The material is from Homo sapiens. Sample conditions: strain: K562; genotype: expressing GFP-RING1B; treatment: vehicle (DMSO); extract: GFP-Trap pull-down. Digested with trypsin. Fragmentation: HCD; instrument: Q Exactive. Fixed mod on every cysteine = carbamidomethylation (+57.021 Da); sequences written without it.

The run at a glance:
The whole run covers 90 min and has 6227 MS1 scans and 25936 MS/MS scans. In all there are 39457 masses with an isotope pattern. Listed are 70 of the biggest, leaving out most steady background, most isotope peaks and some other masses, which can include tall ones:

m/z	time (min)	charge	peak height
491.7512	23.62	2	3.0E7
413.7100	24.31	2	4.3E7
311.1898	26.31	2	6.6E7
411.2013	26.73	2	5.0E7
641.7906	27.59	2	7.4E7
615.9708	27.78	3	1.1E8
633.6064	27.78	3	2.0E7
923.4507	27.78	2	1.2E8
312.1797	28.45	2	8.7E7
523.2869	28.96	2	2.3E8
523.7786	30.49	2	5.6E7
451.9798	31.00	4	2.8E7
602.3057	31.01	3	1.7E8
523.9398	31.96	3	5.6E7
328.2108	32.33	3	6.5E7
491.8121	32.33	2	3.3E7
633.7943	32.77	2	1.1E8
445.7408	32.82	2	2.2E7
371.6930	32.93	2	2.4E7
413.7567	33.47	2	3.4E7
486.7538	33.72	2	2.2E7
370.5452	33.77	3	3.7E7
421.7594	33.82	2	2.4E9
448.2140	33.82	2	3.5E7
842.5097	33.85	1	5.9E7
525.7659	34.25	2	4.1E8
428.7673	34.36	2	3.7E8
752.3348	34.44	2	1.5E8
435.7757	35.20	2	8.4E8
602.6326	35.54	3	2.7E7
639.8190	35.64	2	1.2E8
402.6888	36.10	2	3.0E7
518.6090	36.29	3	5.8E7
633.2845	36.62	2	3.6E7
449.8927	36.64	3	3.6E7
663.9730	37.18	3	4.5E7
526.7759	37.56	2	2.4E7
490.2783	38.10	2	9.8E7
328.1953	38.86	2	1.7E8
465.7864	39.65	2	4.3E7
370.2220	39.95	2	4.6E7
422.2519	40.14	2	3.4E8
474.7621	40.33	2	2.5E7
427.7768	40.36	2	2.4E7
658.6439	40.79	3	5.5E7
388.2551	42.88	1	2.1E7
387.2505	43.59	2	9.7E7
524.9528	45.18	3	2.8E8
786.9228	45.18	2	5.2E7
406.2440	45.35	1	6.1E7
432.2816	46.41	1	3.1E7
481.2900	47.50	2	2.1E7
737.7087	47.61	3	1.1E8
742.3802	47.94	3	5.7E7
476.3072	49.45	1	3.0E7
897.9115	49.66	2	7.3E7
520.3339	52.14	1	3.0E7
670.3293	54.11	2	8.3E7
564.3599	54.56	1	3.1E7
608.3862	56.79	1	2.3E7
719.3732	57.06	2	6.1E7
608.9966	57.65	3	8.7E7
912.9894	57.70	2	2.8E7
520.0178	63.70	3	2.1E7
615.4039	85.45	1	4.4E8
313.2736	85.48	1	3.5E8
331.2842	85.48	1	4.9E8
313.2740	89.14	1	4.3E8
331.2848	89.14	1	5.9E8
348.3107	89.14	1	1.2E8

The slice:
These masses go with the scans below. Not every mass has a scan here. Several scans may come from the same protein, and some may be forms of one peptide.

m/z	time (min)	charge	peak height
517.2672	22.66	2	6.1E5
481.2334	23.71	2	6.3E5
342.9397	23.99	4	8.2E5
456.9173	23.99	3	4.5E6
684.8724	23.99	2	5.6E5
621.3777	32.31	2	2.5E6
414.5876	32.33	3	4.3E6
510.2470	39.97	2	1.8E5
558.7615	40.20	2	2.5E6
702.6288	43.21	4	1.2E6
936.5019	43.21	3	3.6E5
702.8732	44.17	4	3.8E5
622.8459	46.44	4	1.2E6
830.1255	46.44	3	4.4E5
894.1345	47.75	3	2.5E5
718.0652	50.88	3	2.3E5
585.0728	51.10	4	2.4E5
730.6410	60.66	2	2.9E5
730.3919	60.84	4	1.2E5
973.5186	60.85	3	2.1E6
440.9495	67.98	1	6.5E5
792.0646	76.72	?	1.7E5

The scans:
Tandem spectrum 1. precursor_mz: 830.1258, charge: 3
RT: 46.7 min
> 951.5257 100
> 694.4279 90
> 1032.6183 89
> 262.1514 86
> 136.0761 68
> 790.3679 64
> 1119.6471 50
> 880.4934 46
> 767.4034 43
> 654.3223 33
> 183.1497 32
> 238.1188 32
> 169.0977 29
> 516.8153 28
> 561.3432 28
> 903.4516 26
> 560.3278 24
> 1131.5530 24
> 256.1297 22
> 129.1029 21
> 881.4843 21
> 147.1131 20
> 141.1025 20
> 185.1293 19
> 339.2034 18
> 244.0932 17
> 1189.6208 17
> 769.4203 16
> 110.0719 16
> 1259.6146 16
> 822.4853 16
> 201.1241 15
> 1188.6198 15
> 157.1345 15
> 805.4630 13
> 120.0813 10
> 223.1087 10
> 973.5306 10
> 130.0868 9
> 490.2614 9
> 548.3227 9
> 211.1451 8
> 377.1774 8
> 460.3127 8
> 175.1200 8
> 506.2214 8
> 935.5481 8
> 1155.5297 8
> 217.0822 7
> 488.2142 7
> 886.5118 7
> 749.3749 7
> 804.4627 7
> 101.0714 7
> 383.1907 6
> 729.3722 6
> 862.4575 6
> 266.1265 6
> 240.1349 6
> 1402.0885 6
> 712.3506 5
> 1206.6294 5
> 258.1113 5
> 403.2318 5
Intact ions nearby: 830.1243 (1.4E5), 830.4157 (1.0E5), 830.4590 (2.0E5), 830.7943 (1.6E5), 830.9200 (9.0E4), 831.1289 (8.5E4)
Marked peaks: y1 147.1131; y4 460.3127; y6 694.4279; y7 822.4853; y9 1032.6183; y9²⁺ 516.8153; y10 1119.6471; y10²⁺ 560.3278; y14²⁺ 769.4203; b6 654.3223; b7 767.4034; b8 880.4934; b9 951.5257; b12 1206.6294; y1-H2O 129.1029; y1-NH3 130.0868; y6-NH3²⁺ 339.2034; y7-H2O 804.4627; y7-NH3 805.4630; y7-NH3²⁺ 403.2318; y18-NH3²⁺ 973.5306; b3-H2O 258.1113; b12-H2O 1188.6198; b12-NH3 1189.6208; int AP-CO 141.1025; int IA-CO 157.1345; int AP 169.0977; int PI-CO 183.1497; int IA 185.1293; int SI 201.1241; int PI 211.1451; int PAS-H2O 238.1188; int APA 240.1349; int PAS 256.1297; int HQ 266.1265; int PASYS 506.2214; int PHSLI 548.3227; imm Q 101.0714; imm H 110.0719; imm Y 136.0761
Shortlist:
1) TSSIHQLIAPASYSPIQPHSLIK | 99%
From: Polyhomeotic-like protein 3 (PHC3, Q8NDX5)

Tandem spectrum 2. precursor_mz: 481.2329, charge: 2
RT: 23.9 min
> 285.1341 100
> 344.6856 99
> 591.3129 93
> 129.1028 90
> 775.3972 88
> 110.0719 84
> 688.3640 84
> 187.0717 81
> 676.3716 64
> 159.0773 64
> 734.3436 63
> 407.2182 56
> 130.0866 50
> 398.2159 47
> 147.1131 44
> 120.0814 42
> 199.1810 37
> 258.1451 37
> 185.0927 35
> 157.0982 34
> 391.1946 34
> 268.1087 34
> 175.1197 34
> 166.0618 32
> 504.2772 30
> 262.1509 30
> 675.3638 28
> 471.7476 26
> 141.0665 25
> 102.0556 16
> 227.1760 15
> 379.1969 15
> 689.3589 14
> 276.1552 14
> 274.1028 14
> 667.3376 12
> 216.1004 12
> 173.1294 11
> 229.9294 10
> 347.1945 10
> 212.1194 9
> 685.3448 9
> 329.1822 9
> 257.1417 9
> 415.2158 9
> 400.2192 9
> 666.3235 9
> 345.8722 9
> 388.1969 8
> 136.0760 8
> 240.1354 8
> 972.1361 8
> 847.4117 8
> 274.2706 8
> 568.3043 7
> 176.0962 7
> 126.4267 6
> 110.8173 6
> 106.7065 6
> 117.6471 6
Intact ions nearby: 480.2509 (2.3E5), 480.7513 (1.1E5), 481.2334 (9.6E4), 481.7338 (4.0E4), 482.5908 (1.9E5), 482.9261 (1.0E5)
Marked peaks: y1 175.1197; y2 262.1509; y3 391.1946; y4 504.2772; y5 591.3129; y6 688.3640; y6²⁺ 344.6856; y7 775.3972; y7²⁺ 388.1969; b2 187.0717; b3 274.1028; y7-H2O²⁺ 379.1969; a2 159.0773; imm E 102.0556
Shortlist:
1) GESPSLESR | 99%
From: Polyhomeotic-like protein 3 (PHC3, Q8NDX5)

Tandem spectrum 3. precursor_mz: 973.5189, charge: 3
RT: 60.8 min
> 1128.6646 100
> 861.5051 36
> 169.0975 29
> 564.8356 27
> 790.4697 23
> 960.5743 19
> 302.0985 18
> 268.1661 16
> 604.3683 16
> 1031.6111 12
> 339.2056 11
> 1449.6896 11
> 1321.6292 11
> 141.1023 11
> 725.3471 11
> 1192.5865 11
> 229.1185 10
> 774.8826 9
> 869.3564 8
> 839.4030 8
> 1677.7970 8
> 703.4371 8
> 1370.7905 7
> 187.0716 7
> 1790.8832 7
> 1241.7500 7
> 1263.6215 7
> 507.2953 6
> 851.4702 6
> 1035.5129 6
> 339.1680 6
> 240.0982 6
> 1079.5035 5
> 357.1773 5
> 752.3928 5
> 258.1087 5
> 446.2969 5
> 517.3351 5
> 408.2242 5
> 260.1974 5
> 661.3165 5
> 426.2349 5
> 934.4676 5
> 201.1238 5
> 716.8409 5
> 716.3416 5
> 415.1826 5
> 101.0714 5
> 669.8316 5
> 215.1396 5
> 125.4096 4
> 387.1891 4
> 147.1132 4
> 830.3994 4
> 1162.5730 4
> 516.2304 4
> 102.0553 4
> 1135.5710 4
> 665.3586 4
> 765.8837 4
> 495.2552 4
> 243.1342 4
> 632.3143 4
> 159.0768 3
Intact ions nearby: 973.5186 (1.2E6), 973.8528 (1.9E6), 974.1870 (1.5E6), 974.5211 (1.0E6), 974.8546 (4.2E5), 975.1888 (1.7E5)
Marked peaks: y1 147.1132; y2 260.1974; y4 446.2969; y5 517.3351; y6 604.3683; y7 703.4371; y8 790.4697; y9 861.5051; y10 960.5743; y11 1031.6111; y12 1128.6646; y12²⁺ 564.8356; y13 1241.7500; y14 1370.7905; b2 187.0716; b3 302.0985; b4 415.1826; b5 516.2304; b10 1079.5035; b11 1192.5865; b12 1321.6292; b12²⁺ 661.3165; b13 1449.6896; b13²⁺ 725.3471; b14²⁺ 774.8826; b15 1677.7970; b15²⁺ 839.4030; b16 1790.8832; y4-NH3²⁺ 215.1396; b13-H2O²⁺ 716.3416; b13-NH3²⁺ 716.8409; b14-H2O²⁺ 765.8837; b15-H2O²⁺ 830.3994; a2 159.0768; a4 387.1891; int PA-CO 141.1023; int PA 169.0975; int DL-CO 201.1238; int DL 229.1185; int EQ-H2O 240.0982; int LE 243.1342; int EQ 258.1087; int PAV 268.1661; int EQV-H2O 339.1680; int PAVA 339.2056; int EQV 357.1773; int PAVAS 426.2349; imm Q 101.0714; imm E 102.0553
Shortlist:
1) GEDLTSEHPLLEQVELPAVASVSASVIK | 99%
From: Polyhomeotic-like protein 3 (PHC3, Q8NDX5)

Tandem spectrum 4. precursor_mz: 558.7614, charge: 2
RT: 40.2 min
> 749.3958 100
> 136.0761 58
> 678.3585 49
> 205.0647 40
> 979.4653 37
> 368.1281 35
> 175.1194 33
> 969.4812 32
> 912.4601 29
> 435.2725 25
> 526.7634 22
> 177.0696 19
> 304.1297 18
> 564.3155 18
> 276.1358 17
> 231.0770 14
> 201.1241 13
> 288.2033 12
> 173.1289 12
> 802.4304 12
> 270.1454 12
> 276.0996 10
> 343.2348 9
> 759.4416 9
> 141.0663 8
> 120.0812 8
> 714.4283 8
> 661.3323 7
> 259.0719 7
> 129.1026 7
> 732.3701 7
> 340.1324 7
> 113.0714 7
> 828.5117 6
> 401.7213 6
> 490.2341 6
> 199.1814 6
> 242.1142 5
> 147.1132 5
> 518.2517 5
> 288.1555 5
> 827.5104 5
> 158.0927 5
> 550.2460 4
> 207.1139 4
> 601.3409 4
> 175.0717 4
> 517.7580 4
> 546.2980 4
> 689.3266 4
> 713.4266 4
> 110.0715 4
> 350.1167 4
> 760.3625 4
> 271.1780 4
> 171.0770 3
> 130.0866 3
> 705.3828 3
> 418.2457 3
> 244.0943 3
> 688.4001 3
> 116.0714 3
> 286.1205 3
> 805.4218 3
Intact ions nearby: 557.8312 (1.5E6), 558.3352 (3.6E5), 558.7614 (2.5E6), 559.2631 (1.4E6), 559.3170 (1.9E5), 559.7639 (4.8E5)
Marked peaks: y1 175.1194; y2 288.2033; y3 435.2725; y4 564.3155; y5 678.3585; y6 749.3958; y7 912.4601; y8 969.4812; b2 205.0647; b3 368.1281; y1-NH3 158.0927; y2-NH3 271.1780; y3-NH3 418.2457; y5-NH3 661.3323; y6-NH3 732.3701; b2-CH4SO 141.0663; b3-CH4SO 304.1297; b3-H2O 350.1167; a2 177.0696; a3 340.1324; precursor-CH4SO²⁺ 526.7634; precursor-NH3²⁺ 550.2460; int NE 244.0943; imm F 120.0812; imm Y 136.0761
Shortlist:
1) M(ox)GYANEFLR | 99%
From: Polyhomeotic-like protein 3 (PHC3, Q8NDX5)

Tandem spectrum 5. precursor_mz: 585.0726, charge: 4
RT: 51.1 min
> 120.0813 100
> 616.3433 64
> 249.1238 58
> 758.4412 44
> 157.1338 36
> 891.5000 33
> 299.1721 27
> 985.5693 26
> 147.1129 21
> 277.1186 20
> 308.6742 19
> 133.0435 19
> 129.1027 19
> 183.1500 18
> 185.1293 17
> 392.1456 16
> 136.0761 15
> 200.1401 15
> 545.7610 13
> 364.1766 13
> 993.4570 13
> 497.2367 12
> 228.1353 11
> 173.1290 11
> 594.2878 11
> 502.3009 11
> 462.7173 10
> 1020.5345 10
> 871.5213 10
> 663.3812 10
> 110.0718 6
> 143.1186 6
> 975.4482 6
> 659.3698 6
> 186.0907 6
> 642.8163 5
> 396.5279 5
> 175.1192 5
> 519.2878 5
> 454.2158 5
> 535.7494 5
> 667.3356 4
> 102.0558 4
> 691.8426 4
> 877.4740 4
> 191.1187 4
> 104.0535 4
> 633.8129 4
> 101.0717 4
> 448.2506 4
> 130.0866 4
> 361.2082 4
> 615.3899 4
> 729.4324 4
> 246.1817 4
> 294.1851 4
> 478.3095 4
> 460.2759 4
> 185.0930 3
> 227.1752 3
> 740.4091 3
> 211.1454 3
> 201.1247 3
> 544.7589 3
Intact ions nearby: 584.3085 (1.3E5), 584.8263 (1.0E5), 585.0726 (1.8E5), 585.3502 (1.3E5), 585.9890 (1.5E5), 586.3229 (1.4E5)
Marked peaks: y1 175.1192; y4 448.2506; y5 519.2878; y6 616.3433; y6²⁺ 308.6742; y7 729.4324; y9²⁺ 478.3095; b2 185.0930; b10 993.4570; b10²⁺ 497.2367; b11²⁺ 545.7610; b12²⁺ 594.2878; b13²⁺ 642.8163; b10-H2O 975.4482; b13-H2O²⁺ 633.8129; int PPPPL 502.3009; int PPPPLL 615.3899; imm H 110.0718
Shortlist:
1) SPSDPSHVSVPPPPLLLPAATTR with an M+1 precursor | 99%
From: Polyhomeotic-like protein 3 (PHC3, Q8NDX5)

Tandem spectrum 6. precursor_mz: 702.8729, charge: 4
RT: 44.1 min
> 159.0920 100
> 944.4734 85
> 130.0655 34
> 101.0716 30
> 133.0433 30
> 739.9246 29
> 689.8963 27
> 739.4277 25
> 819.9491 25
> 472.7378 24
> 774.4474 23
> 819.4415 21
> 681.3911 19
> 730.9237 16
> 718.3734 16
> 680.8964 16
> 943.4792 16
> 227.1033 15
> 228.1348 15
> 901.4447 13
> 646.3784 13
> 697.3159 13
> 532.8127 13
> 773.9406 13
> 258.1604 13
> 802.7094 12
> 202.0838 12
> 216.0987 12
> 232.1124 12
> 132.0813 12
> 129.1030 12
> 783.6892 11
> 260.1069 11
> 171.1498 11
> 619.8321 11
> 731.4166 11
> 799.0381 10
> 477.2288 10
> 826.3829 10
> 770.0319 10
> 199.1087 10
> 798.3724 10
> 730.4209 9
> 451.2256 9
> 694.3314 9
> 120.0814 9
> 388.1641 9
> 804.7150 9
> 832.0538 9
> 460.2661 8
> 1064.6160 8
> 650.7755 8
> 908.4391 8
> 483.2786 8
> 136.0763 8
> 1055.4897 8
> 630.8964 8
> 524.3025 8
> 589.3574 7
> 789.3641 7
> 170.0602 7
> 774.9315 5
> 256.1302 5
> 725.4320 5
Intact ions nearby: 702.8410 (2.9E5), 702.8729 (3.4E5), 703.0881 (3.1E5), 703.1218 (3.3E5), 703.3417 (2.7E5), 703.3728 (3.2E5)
Marked peaks: y4 477.2288; y6 718.3734; y8 944.4734; y8²⁺ 472.7378; b8²⁺ 483.2786; b9 1064.6160; b9²⁺ 532.8127; b10²⁺ 589.3574; b11²⁺ 646.3784; b12²⁺ 689.8963; b12³⁺ 460.2661; b13²⁺ 739.4277; b14²⁺ 819.4415; y1-H2O 129.1030; y9-NH3 1055.4897; b9-NH3²⁺ 524.3025; b12-H2O²⁺ 680.8964; b12-NH3²⁺ 681.3911; b13-H2O²⁺ 730.4209; b13-NH3²⁺ 730.9237; int CVQ 388.1641; int PELQN(deam)N 697.3159; imm Q 101.0716; imm C(cam) 133.0433; b13²⁺ isotope 739.9246; b14²⁺ isotope 819.9491
Shortlist:
1) KRPLLDNQVINSVCVQPELQN(deam)NTK | 60%
2) KRPLLDNQVINSVCVQPELQNN(deam)TK | 30%
3) something unlisted | 10%
From: Polyhomeotic-like protein 3 (PHC3, Q8NDX5)

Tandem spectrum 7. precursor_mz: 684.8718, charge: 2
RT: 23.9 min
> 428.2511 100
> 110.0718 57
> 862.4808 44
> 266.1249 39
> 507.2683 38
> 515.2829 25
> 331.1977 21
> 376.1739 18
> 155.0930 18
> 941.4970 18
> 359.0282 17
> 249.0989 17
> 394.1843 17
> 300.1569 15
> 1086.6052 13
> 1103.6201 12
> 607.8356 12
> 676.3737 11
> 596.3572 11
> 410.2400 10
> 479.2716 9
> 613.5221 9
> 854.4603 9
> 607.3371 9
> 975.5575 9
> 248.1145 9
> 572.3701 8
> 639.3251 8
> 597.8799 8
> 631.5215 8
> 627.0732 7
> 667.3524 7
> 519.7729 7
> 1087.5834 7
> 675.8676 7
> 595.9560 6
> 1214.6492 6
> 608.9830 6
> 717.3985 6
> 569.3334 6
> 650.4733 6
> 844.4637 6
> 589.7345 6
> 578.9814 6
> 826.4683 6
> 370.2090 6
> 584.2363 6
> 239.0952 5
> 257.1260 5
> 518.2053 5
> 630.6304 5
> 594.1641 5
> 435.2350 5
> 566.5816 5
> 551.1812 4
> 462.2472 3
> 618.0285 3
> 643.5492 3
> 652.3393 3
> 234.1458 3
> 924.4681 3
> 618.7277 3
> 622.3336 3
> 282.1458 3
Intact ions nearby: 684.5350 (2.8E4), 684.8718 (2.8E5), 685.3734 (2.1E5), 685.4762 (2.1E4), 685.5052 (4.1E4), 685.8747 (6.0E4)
Marked peaks: y2 234.1458; y3 331.1977; y4 428.2511; y5 515.2829; y6 652.3393; y8 862.4808; y9 975.5575; y10 1103.6201; b2 266.1249; b3 394.1843; b4 507.2683; b6 717.3985; b7 854.4603; b8 941.4970; b9²⁺ 519.7729; y4-H2O 410.2400; y8-H2O 844.4637; y10-NH3 1086.6052; y11-NH3 1214.6492; y11-H2O²⁺ 607.3371; y11-NH3²⁺ 607.8356; b2-H2O 248.1145; b2-NH3 249.0989; b3-H2O 376.1739; b8-NH3 924.4681; b8-H2O²⁺ 462.2472; a4 479.2716; a7 826.4683; precursor-H2O²⁺ 675.8676; int QQ 257.1260; int SPP 282.1458; int QQI 370.2090; int PLHS 435.2350; imm H 110.0718
Shortlist:
1) HQQIPLHSPPSK | 99%
From: Polyhomeotic-like protein 3 (PHC3, Q8NDX5)

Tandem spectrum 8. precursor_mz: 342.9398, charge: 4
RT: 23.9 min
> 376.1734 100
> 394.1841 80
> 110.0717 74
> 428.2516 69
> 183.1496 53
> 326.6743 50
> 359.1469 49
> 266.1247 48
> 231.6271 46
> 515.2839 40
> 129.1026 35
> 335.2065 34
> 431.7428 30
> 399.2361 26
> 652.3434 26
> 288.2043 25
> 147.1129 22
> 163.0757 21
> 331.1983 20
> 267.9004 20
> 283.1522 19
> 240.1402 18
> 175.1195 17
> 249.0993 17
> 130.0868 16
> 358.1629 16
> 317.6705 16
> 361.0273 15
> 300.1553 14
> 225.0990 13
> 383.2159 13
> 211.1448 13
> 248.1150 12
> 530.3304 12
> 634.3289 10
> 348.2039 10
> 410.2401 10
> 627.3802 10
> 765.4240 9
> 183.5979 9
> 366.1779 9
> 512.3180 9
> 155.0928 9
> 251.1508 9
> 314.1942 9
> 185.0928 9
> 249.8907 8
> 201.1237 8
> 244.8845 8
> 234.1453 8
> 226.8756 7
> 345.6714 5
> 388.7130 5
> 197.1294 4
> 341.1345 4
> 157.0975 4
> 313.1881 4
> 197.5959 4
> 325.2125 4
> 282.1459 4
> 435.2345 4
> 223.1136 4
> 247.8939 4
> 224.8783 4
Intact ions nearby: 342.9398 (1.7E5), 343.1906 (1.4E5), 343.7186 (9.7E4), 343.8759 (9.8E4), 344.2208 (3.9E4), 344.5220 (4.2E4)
Same neutral mass as scan 7, in a different charge state and at about the same time. Shared peaks include that scan's b2, b3, y2, y3, y4, y5 and y6.
Marked peaks: y1 147.1129; y2 234.1453; y3 331.1983; y4 428.2516; y5 515.2839; y6 652.3434; y6²⁺ 326.6743; y7 765.4240; y7²⁺ 383.2159; y8²⁺ 431.7428; b2 266.1247; b3 394.1841; b3²⁺ 197.5959; y1-H2O 129.1026; y1-NH3 130.0868; y3-H2O 313.1881; y3-H2O²⁺ 157.0975; y4-H2O 410.2401; y6-H2O 634.3289; y6-H2O²⁺ 317.6705; b2-H2O 248.1150; b2-NH3 249.0993; b3-H2O 376.1734; int IP-CO 183.1496; int SP 185.0928; int IP 211.1448; int HS 225.0990; int LH 251.1508; int SPP 282.1459; int PLH 348.2039; int PLHS 435.2345; imm H 110.0717
Shortlist:
1) HQQIPLHSPPSK | 99%
From: Polyhomeotic-like protein 3 (PHC3, Q8NDX5)

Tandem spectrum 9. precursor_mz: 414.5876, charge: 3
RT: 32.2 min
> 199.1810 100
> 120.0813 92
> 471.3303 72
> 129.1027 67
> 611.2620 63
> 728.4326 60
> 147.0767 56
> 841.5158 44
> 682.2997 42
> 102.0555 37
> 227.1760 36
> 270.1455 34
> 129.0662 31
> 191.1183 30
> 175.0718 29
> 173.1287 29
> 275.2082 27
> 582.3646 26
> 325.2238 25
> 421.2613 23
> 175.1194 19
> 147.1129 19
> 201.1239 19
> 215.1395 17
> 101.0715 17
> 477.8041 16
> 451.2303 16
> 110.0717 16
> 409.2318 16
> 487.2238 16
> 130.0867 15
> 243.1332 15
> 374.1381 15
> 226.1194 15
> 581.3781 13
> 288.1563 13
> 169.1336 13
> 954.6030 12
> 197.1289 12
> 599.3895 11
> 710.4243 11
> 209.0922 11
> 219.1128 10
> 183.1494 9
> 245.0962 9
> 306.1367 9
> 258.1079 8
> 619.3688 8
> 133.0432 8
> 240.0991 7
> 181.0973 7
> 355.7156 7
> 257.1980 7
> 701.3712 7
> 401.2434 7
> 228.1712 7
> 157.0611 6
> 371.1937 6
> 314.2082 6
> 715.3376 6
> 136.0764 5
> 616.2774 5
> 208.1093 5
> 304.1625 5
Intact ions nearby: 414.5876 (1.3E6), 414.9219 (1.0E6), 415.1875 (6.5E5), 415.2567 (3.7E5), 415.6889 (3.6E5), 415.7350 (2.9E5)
Marked peaks: y1 147.1129; y2 275.2082; y4 471.3303; y5 599.3895; y6 728.4326; y7 841.5158; y7²⁺ 421.2613; y8 954.6030; y8²⁺ 477.8041; b2 175.0718; b3 288.1563; b4 401.2434; y1-H2O 129.1027; y1-NH3 130.0867; y2-H2O 257.1980; y5-NH3 582.3646; y6-H2O 710.4243; y6-H2O²⁺ 355.7156; b2-H2O 157.0611; b3-H2O 270.1455; a2 147.0767; int SLL 314.2082; int PVK 325.2238; int IEQ 371.1937; imm Q 101.0715; imm E 102.0555
Shortlist:
1) SSLLIEQPVKK | 99%
From: Polyhomeotic-like protein 3 (PHC3, Q8NDX5)

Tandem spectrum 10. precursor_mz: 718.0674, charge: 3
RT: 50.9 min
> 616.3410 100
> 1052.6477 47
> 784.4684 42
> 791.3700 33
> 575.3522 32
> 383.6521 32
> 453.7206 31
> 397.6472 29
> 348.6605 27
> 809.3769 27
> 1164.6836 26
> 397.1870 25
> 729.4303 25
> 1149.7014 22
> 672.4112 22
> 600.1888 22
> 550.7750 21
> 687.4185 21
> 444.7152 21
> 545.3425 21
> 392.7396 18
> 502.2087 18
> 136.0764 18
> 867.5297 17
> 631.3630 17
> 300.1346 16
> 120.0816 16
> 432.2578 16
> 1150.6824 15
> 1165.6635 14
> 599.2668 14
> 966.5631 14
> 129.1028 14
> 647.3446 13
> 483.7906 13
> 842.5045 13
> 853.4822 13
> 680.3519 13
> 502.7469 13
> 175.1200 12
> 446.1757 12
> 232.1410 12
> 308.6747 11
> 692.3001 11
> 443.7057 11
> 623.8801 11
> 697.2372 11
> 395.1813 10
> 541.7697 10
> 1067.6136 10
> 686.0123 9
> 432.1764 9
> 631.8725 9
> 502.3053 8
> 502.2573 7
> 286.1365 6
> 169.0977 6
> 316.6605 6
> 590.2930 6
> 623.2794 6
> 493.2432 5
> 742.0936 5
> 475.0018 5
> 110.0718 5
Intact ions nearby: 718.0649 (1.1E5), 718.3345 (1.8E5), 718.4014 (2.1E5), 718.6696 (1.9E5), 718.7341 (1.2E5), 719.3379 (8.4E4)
Marked peaks: y1 175.1200; y6 616.3410; y6²⁺ 308.6747; y7 729.4303; y8 842.5045; y10 1052.6477; y11 1149.7014; y11²⁺ 575.3522; y12²⁺ 623.8801; y13²⁺ 672.4112; b6 623.2794; b8 809.3769; b9²⁺ 453.7206; b11²⁺ 550.7750; y5-NH3 502.2573; y19-H2O²⁺ 966.5631; b7-H2O 692.3001; b8-H2O 791.3700; b9-H2O²⁺ 444.7152; b10-H2O²⁺ 493.2432; b11-H2O²⁺ 541.7697; b12-H2O²⁺ 590.2930; int PA 169.0977; int PPPPL 502.3053; imm H 110.0718
Shortlist:
1) SDPSHVSVPPPPLLLPAATTR | 90%
From: Polyhomeotic-like protein 3 (PHC3, Q8NDX5)

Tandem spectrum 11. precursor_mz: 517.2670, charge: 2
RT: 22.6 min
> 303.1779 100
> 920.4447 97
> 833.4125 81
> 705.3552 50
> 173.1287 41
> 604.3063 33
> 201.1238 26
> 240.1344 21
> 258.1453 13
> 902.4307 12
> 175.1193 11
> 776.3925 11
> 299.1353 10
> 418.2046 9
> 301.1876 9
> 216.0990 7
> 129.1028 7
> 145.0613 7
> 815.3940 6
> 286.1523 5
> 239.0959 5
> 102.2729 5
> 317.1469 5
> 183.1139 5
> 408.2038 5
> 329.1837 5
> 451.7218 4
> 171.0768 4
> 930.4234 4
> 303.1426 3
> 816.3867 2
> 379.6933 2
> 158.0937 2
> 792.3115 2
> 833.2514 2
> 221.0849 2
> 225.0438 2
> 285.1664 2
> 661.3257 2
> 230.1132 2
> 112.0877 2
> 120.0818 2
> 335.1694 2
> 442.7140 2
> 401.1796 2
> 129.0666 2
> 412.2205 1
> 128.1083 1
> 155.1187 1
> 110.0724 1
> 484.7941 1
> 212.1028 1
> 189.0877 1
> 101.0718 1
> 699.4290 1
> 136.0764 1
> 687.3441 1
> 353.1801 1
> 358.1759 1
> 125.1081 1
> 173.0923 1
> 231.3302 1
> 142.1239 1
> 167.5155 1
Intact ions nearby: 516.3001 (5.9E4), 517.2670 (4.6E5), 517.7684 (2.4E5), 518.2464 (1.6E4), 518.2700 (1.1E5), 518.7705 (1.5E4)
Marked peaks: y1 175.1193; y2 303.1779; y3 418.2046; y5 705.3552; y5²⁺ 353.1801; y6 833.4125; y7 920.4447; b2 201.1238; b3 329.1837; y1-NH3 158.0937; y2-H2O 285.1664; y2-NH3 286.1523; y3-NH3 401.1796; y5-H2O 687.3441; y6-H2O 815.3940; y6-NH3 816.3867; y6-H2O²⁺ 408.2038; y7-H2O 902.4307; y7-H2O²⁺ 451.7218; b2-H2O 183.1139; a2 173.1287; a3 301.1876; int SQ 216.0990; imm Q 101.0718; imm R-NH3 112.0877
Shortlist:
1) LSQRMDQR | 30%
2) LSQRDMQR | 25%
3) something unlisted | 45%

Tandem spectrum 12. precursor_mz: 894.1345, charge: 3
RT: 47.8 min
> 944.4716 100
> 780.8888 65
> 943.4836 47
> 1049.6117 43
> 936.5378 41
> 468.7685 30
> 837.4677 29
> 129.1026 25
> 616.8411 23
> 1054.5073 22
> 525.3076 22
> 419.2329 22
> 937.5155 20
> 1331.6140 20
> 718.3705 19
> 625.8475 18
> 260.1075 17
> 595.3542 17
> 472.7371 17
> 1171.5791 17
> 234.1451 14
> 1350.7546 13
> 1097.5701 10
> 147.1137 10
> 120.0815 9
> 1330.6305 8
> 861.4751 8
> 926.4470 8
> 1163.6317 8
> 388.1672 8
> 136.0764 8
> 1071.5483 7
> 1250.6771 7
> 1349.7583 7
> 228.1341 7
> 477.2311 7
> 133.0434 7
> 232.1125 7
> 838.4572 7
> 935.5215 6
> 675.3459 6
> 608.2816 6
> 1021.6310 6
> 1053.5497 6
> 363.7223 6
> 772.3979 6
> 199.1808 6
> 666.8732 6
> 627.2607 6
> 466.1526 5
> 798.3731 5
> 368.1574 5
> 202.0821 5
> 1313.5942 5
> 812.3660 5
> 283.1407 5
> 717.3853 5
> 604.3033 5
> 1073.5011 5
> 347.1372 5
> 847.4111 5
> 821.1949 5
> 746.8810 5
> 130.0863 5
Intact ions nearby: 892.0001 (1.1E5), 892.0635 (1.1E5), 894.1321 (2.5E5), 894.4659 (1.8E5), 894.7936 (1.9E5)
Marked peaks: y1 147.1137; y4 477.2311; y6 718.3705; y7 847.4111; y8 944.4716; y8²⁺ 472.7371; y10 1171.5791; y11 1331.6140; b5 595.3542; b7 837.4677; b7²⁺ 419.2329; b8 936.5378; b8²⁺ 468.7685; b9 1049.6117; b9²⁺ 525.3076; b10 1163.6317; b11 1250.6771; b11²⁺ 625.8475; b12 1349.7583; y1-H2O 129.1026; y1-NH3 130.0863; y8-H2O 926.4470; y9-H2O 1054.5073; y11-H2O 1313.5942; b11-H2O²⁺ 616.8411; b12-NH3²⁺ 666.8732; b13-NH3²⁺ 746.8810; int NS 202.0821; int QV 228.1341; int VC-CO 232.1125; int VC 260.1075; int SVC 347.1372; int CVQ 388.1672; imm C(cam) 133.0434
Shortlist:
1) RPLLDNQVINSVCVQPELQN(deam)NTK | 50%
2) RPLLDNQVINSVCVQPELQNN(deam)TK | 30%
3) RPLLDNQVINSVCVQPELQNNTK with an M+1 precursor | 10%
From: Polyhomeotic-like protein 3 (PHC3, Q8NDX5)

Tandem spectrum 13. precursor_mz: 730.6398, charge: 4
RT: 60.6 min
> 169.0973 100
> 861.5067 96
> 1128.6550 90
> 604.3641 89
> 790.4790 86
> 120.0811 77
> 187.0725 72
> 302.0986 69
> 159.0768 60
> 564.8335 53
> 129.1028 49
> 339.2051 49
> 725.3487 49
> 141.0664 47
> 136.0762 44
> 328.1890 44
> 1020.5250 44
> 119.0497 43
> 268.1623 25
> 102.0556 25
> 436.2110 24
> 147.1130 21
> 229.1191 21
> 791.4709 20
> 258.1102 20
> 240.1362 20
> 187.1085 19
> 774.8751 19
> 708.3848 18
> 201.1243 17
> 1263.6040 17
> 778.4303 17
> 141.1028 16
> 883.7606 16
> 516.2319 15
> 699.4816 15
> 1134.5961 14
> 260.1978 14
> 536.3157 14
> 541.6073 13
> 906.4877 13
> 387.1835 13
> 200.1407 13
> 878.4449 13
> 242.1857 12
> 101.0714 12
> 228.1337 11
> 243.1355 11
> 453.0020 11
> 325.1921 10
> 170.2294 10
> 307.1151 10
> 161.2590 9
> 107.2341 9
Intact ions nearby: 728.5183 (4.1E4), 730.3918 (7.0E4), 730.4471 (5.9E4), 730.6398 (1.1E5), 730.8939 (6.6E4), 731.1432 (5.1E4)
Marked peaks: y1 147.1130; y2 260.1978; y6 604.3641; y8 790.4790; y9 861.5067; y12 1128.6550; y12²⁺ 564.8335; b2 187.0725; b3 302.0986; b5 516.2319; b13²⁺ 725.3487; b14²⁺ 774.8751; y1-H2O 129.1028; y2-H2O 242.1857; b19-H2O²⁺ 1020.5250; a2 159.0768; int PA-CO 141.1028; int PA 169.0973; int SV 187.1085; int QV-CO 200.1407; int DL-CO 201.1243; int QV 228.1337; int DL 229.1191; int LE 243.1355; int EQ 258.1102; int PAVA 339.2051; imm Q 101.0714; imm E 102.0556
Shortlist:
1) GEDLTSEHPLLEQVELPAVASVSASVIK with an M+1 precursor | 90%
From: Polyhomeotic-like protein 3 (PHC3, Q8NDX5)

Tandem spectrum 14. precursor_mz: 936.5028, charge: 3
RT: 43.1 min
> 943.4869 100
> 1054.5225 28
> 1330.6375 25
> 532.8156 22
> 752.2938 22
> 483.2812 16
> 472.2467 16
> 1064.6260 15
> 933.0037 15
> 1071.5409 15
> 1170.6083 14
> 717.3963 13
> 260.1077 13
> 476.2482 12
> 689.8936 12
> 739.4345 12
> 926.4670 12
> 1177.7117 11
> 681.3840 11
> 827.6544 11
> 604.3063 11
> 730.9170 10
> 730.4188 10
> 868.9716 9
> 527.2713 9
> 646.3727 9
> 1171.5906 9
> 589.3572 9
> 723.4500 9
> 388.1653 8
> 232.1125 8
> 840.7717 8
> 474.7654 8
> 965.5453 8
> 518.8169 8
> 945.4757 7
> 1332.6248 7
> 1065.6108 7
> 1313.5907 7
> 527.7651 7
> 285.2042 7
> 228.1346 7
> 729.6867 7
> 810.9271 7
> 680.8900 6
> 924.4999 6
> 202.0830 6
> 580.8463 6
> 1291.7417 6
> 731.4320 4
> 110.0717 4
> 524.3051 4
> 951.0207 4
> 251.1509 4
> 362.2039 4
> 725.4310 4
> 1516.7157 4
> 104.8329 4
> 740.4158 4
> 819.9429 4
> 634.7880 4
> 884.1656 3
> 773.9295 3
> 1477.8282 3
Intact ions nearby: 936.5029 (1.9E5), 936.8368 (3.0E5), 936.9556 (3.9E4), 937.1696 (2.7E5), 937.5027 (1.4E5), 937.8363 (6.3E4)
Marked peaks: y3 362.2039; y4 476.2482; y5 604.3063; y6 717.3963; y8 943.4869; y8²⁺ 472.2467; y9 1071.5409; y10 1170.6083; y11 1330.6375; y13 1516.7157; b2 285.2042; b6 723.4500; b8 965.5453; b8²⁺ 483.2812; b9 1064.6260; b9²⁺ 532.8156; b10 1177.7117; b10²⁺ 589.3572; b11 1291.7417; b11²⁺ 646.3727; b12²⁺ 689.8936; b13 1477.8282; b13²⁺ 739.4345; b15²⁺ 868.9716; b16²⁺ 933.0037; y8-NH3 926.4670; y9-NH3 1054.5225; y9-H2O²⁺ 527.2713; y9-NH3²⁺ 527.7651; y11-NH3 1313.5907; b8-NH3²⁺ 474.7654; b9-NH3²⁺ 524.3051; b10-NH3²⁺ 580.8463; b12-H2O²⁺ 680.8900; b12-NH3²⁺ 681.3840; b13-H2O²⁺ 730.4188; b13-NH3²⁺ 730.9170; b14-NH3²⁺ 810.9271; b16-NH3²⁺ 924.4999; int NS 202.0830; int QV 228.1346; int VC-CO 232.1125; int VC 260.1077; int CVQ 388.1653
Shortlist:
1) KRPLLDNQVINSVCVQPELQNNTK | 99%
From: Polyhomeotic-like protein 3 (PHC3, Q8NDX5)

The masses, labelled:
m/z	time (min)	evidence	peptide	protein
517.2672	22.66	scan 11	LSQRMDQR (only a guess)	-
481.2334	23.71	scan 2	GESPSLESR	PHC3
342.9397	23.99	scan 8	HQQIPLHSPPSK	PHC3
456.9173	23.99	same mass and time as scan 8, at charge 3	HQQIPLHSPPSK	PHC3
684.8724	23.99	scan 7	HQQIPLHSPPSK	PHC3
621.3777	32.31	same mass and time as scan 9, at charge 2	SSLLIEQPVKK	PHC3
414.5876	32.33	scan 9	SSLLIEQPVKK	PHC3
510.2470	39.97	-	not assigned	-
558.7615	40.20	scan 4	M(ox)GYANEFLR	PHC3
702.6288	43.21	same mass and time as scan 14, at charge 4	KRPLLDNQVINSVCVQPELQNNTK	PHC3
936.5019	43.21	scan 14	KRPLLDNQVINSVCVQPELQNNTK	PHC3
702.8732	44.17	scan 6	KRPLLDNQVINSVCVQPELQN(deam)NTK (site uncertain)	PHC3
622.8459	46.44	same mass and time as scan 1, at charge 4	TSSIHQLIAPASYSPIQPHSLIK	PHC3
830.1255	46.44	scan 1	TSSIHQLIAPASYSPIQPHSLIK	PHC3
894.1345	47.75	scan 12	RPLLDNQVINSVCVQPELQN(deam)NTK (modification uncertain)	PHC3
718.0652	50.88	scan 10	SDPSHVSVPPPPLLLPAATTR	PHC3
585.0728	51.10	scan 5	SPSDPSHVSVPPPPLLLPAATTR with an M+1 precursor	PHC3
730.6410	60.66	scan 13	GEDLTSEHPLLEQVELPAVASVSASVIK with an M+1 precursor	PHC3
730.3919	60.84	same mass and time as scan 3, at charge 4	GEDLTSEHPLLEQVELPAVASVSASVIK	PHC3
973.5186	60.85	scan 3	GEDLTSEHPLLEQVELPAVASVSASVIK	PHC3
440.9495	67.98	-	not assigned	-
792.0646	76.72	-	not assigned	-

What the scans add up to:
- Scans 1, 2, 3, 4, 5, 6, 7, 8, 9, 10, 12, 13 and 14: 10 peptides of Polyhomeotic-like protein 3 (PHC3, Q8NDX5). These scans cover residues 270-278, 285-319, 625-675, 723-756 and 791-799 of its 983 residues.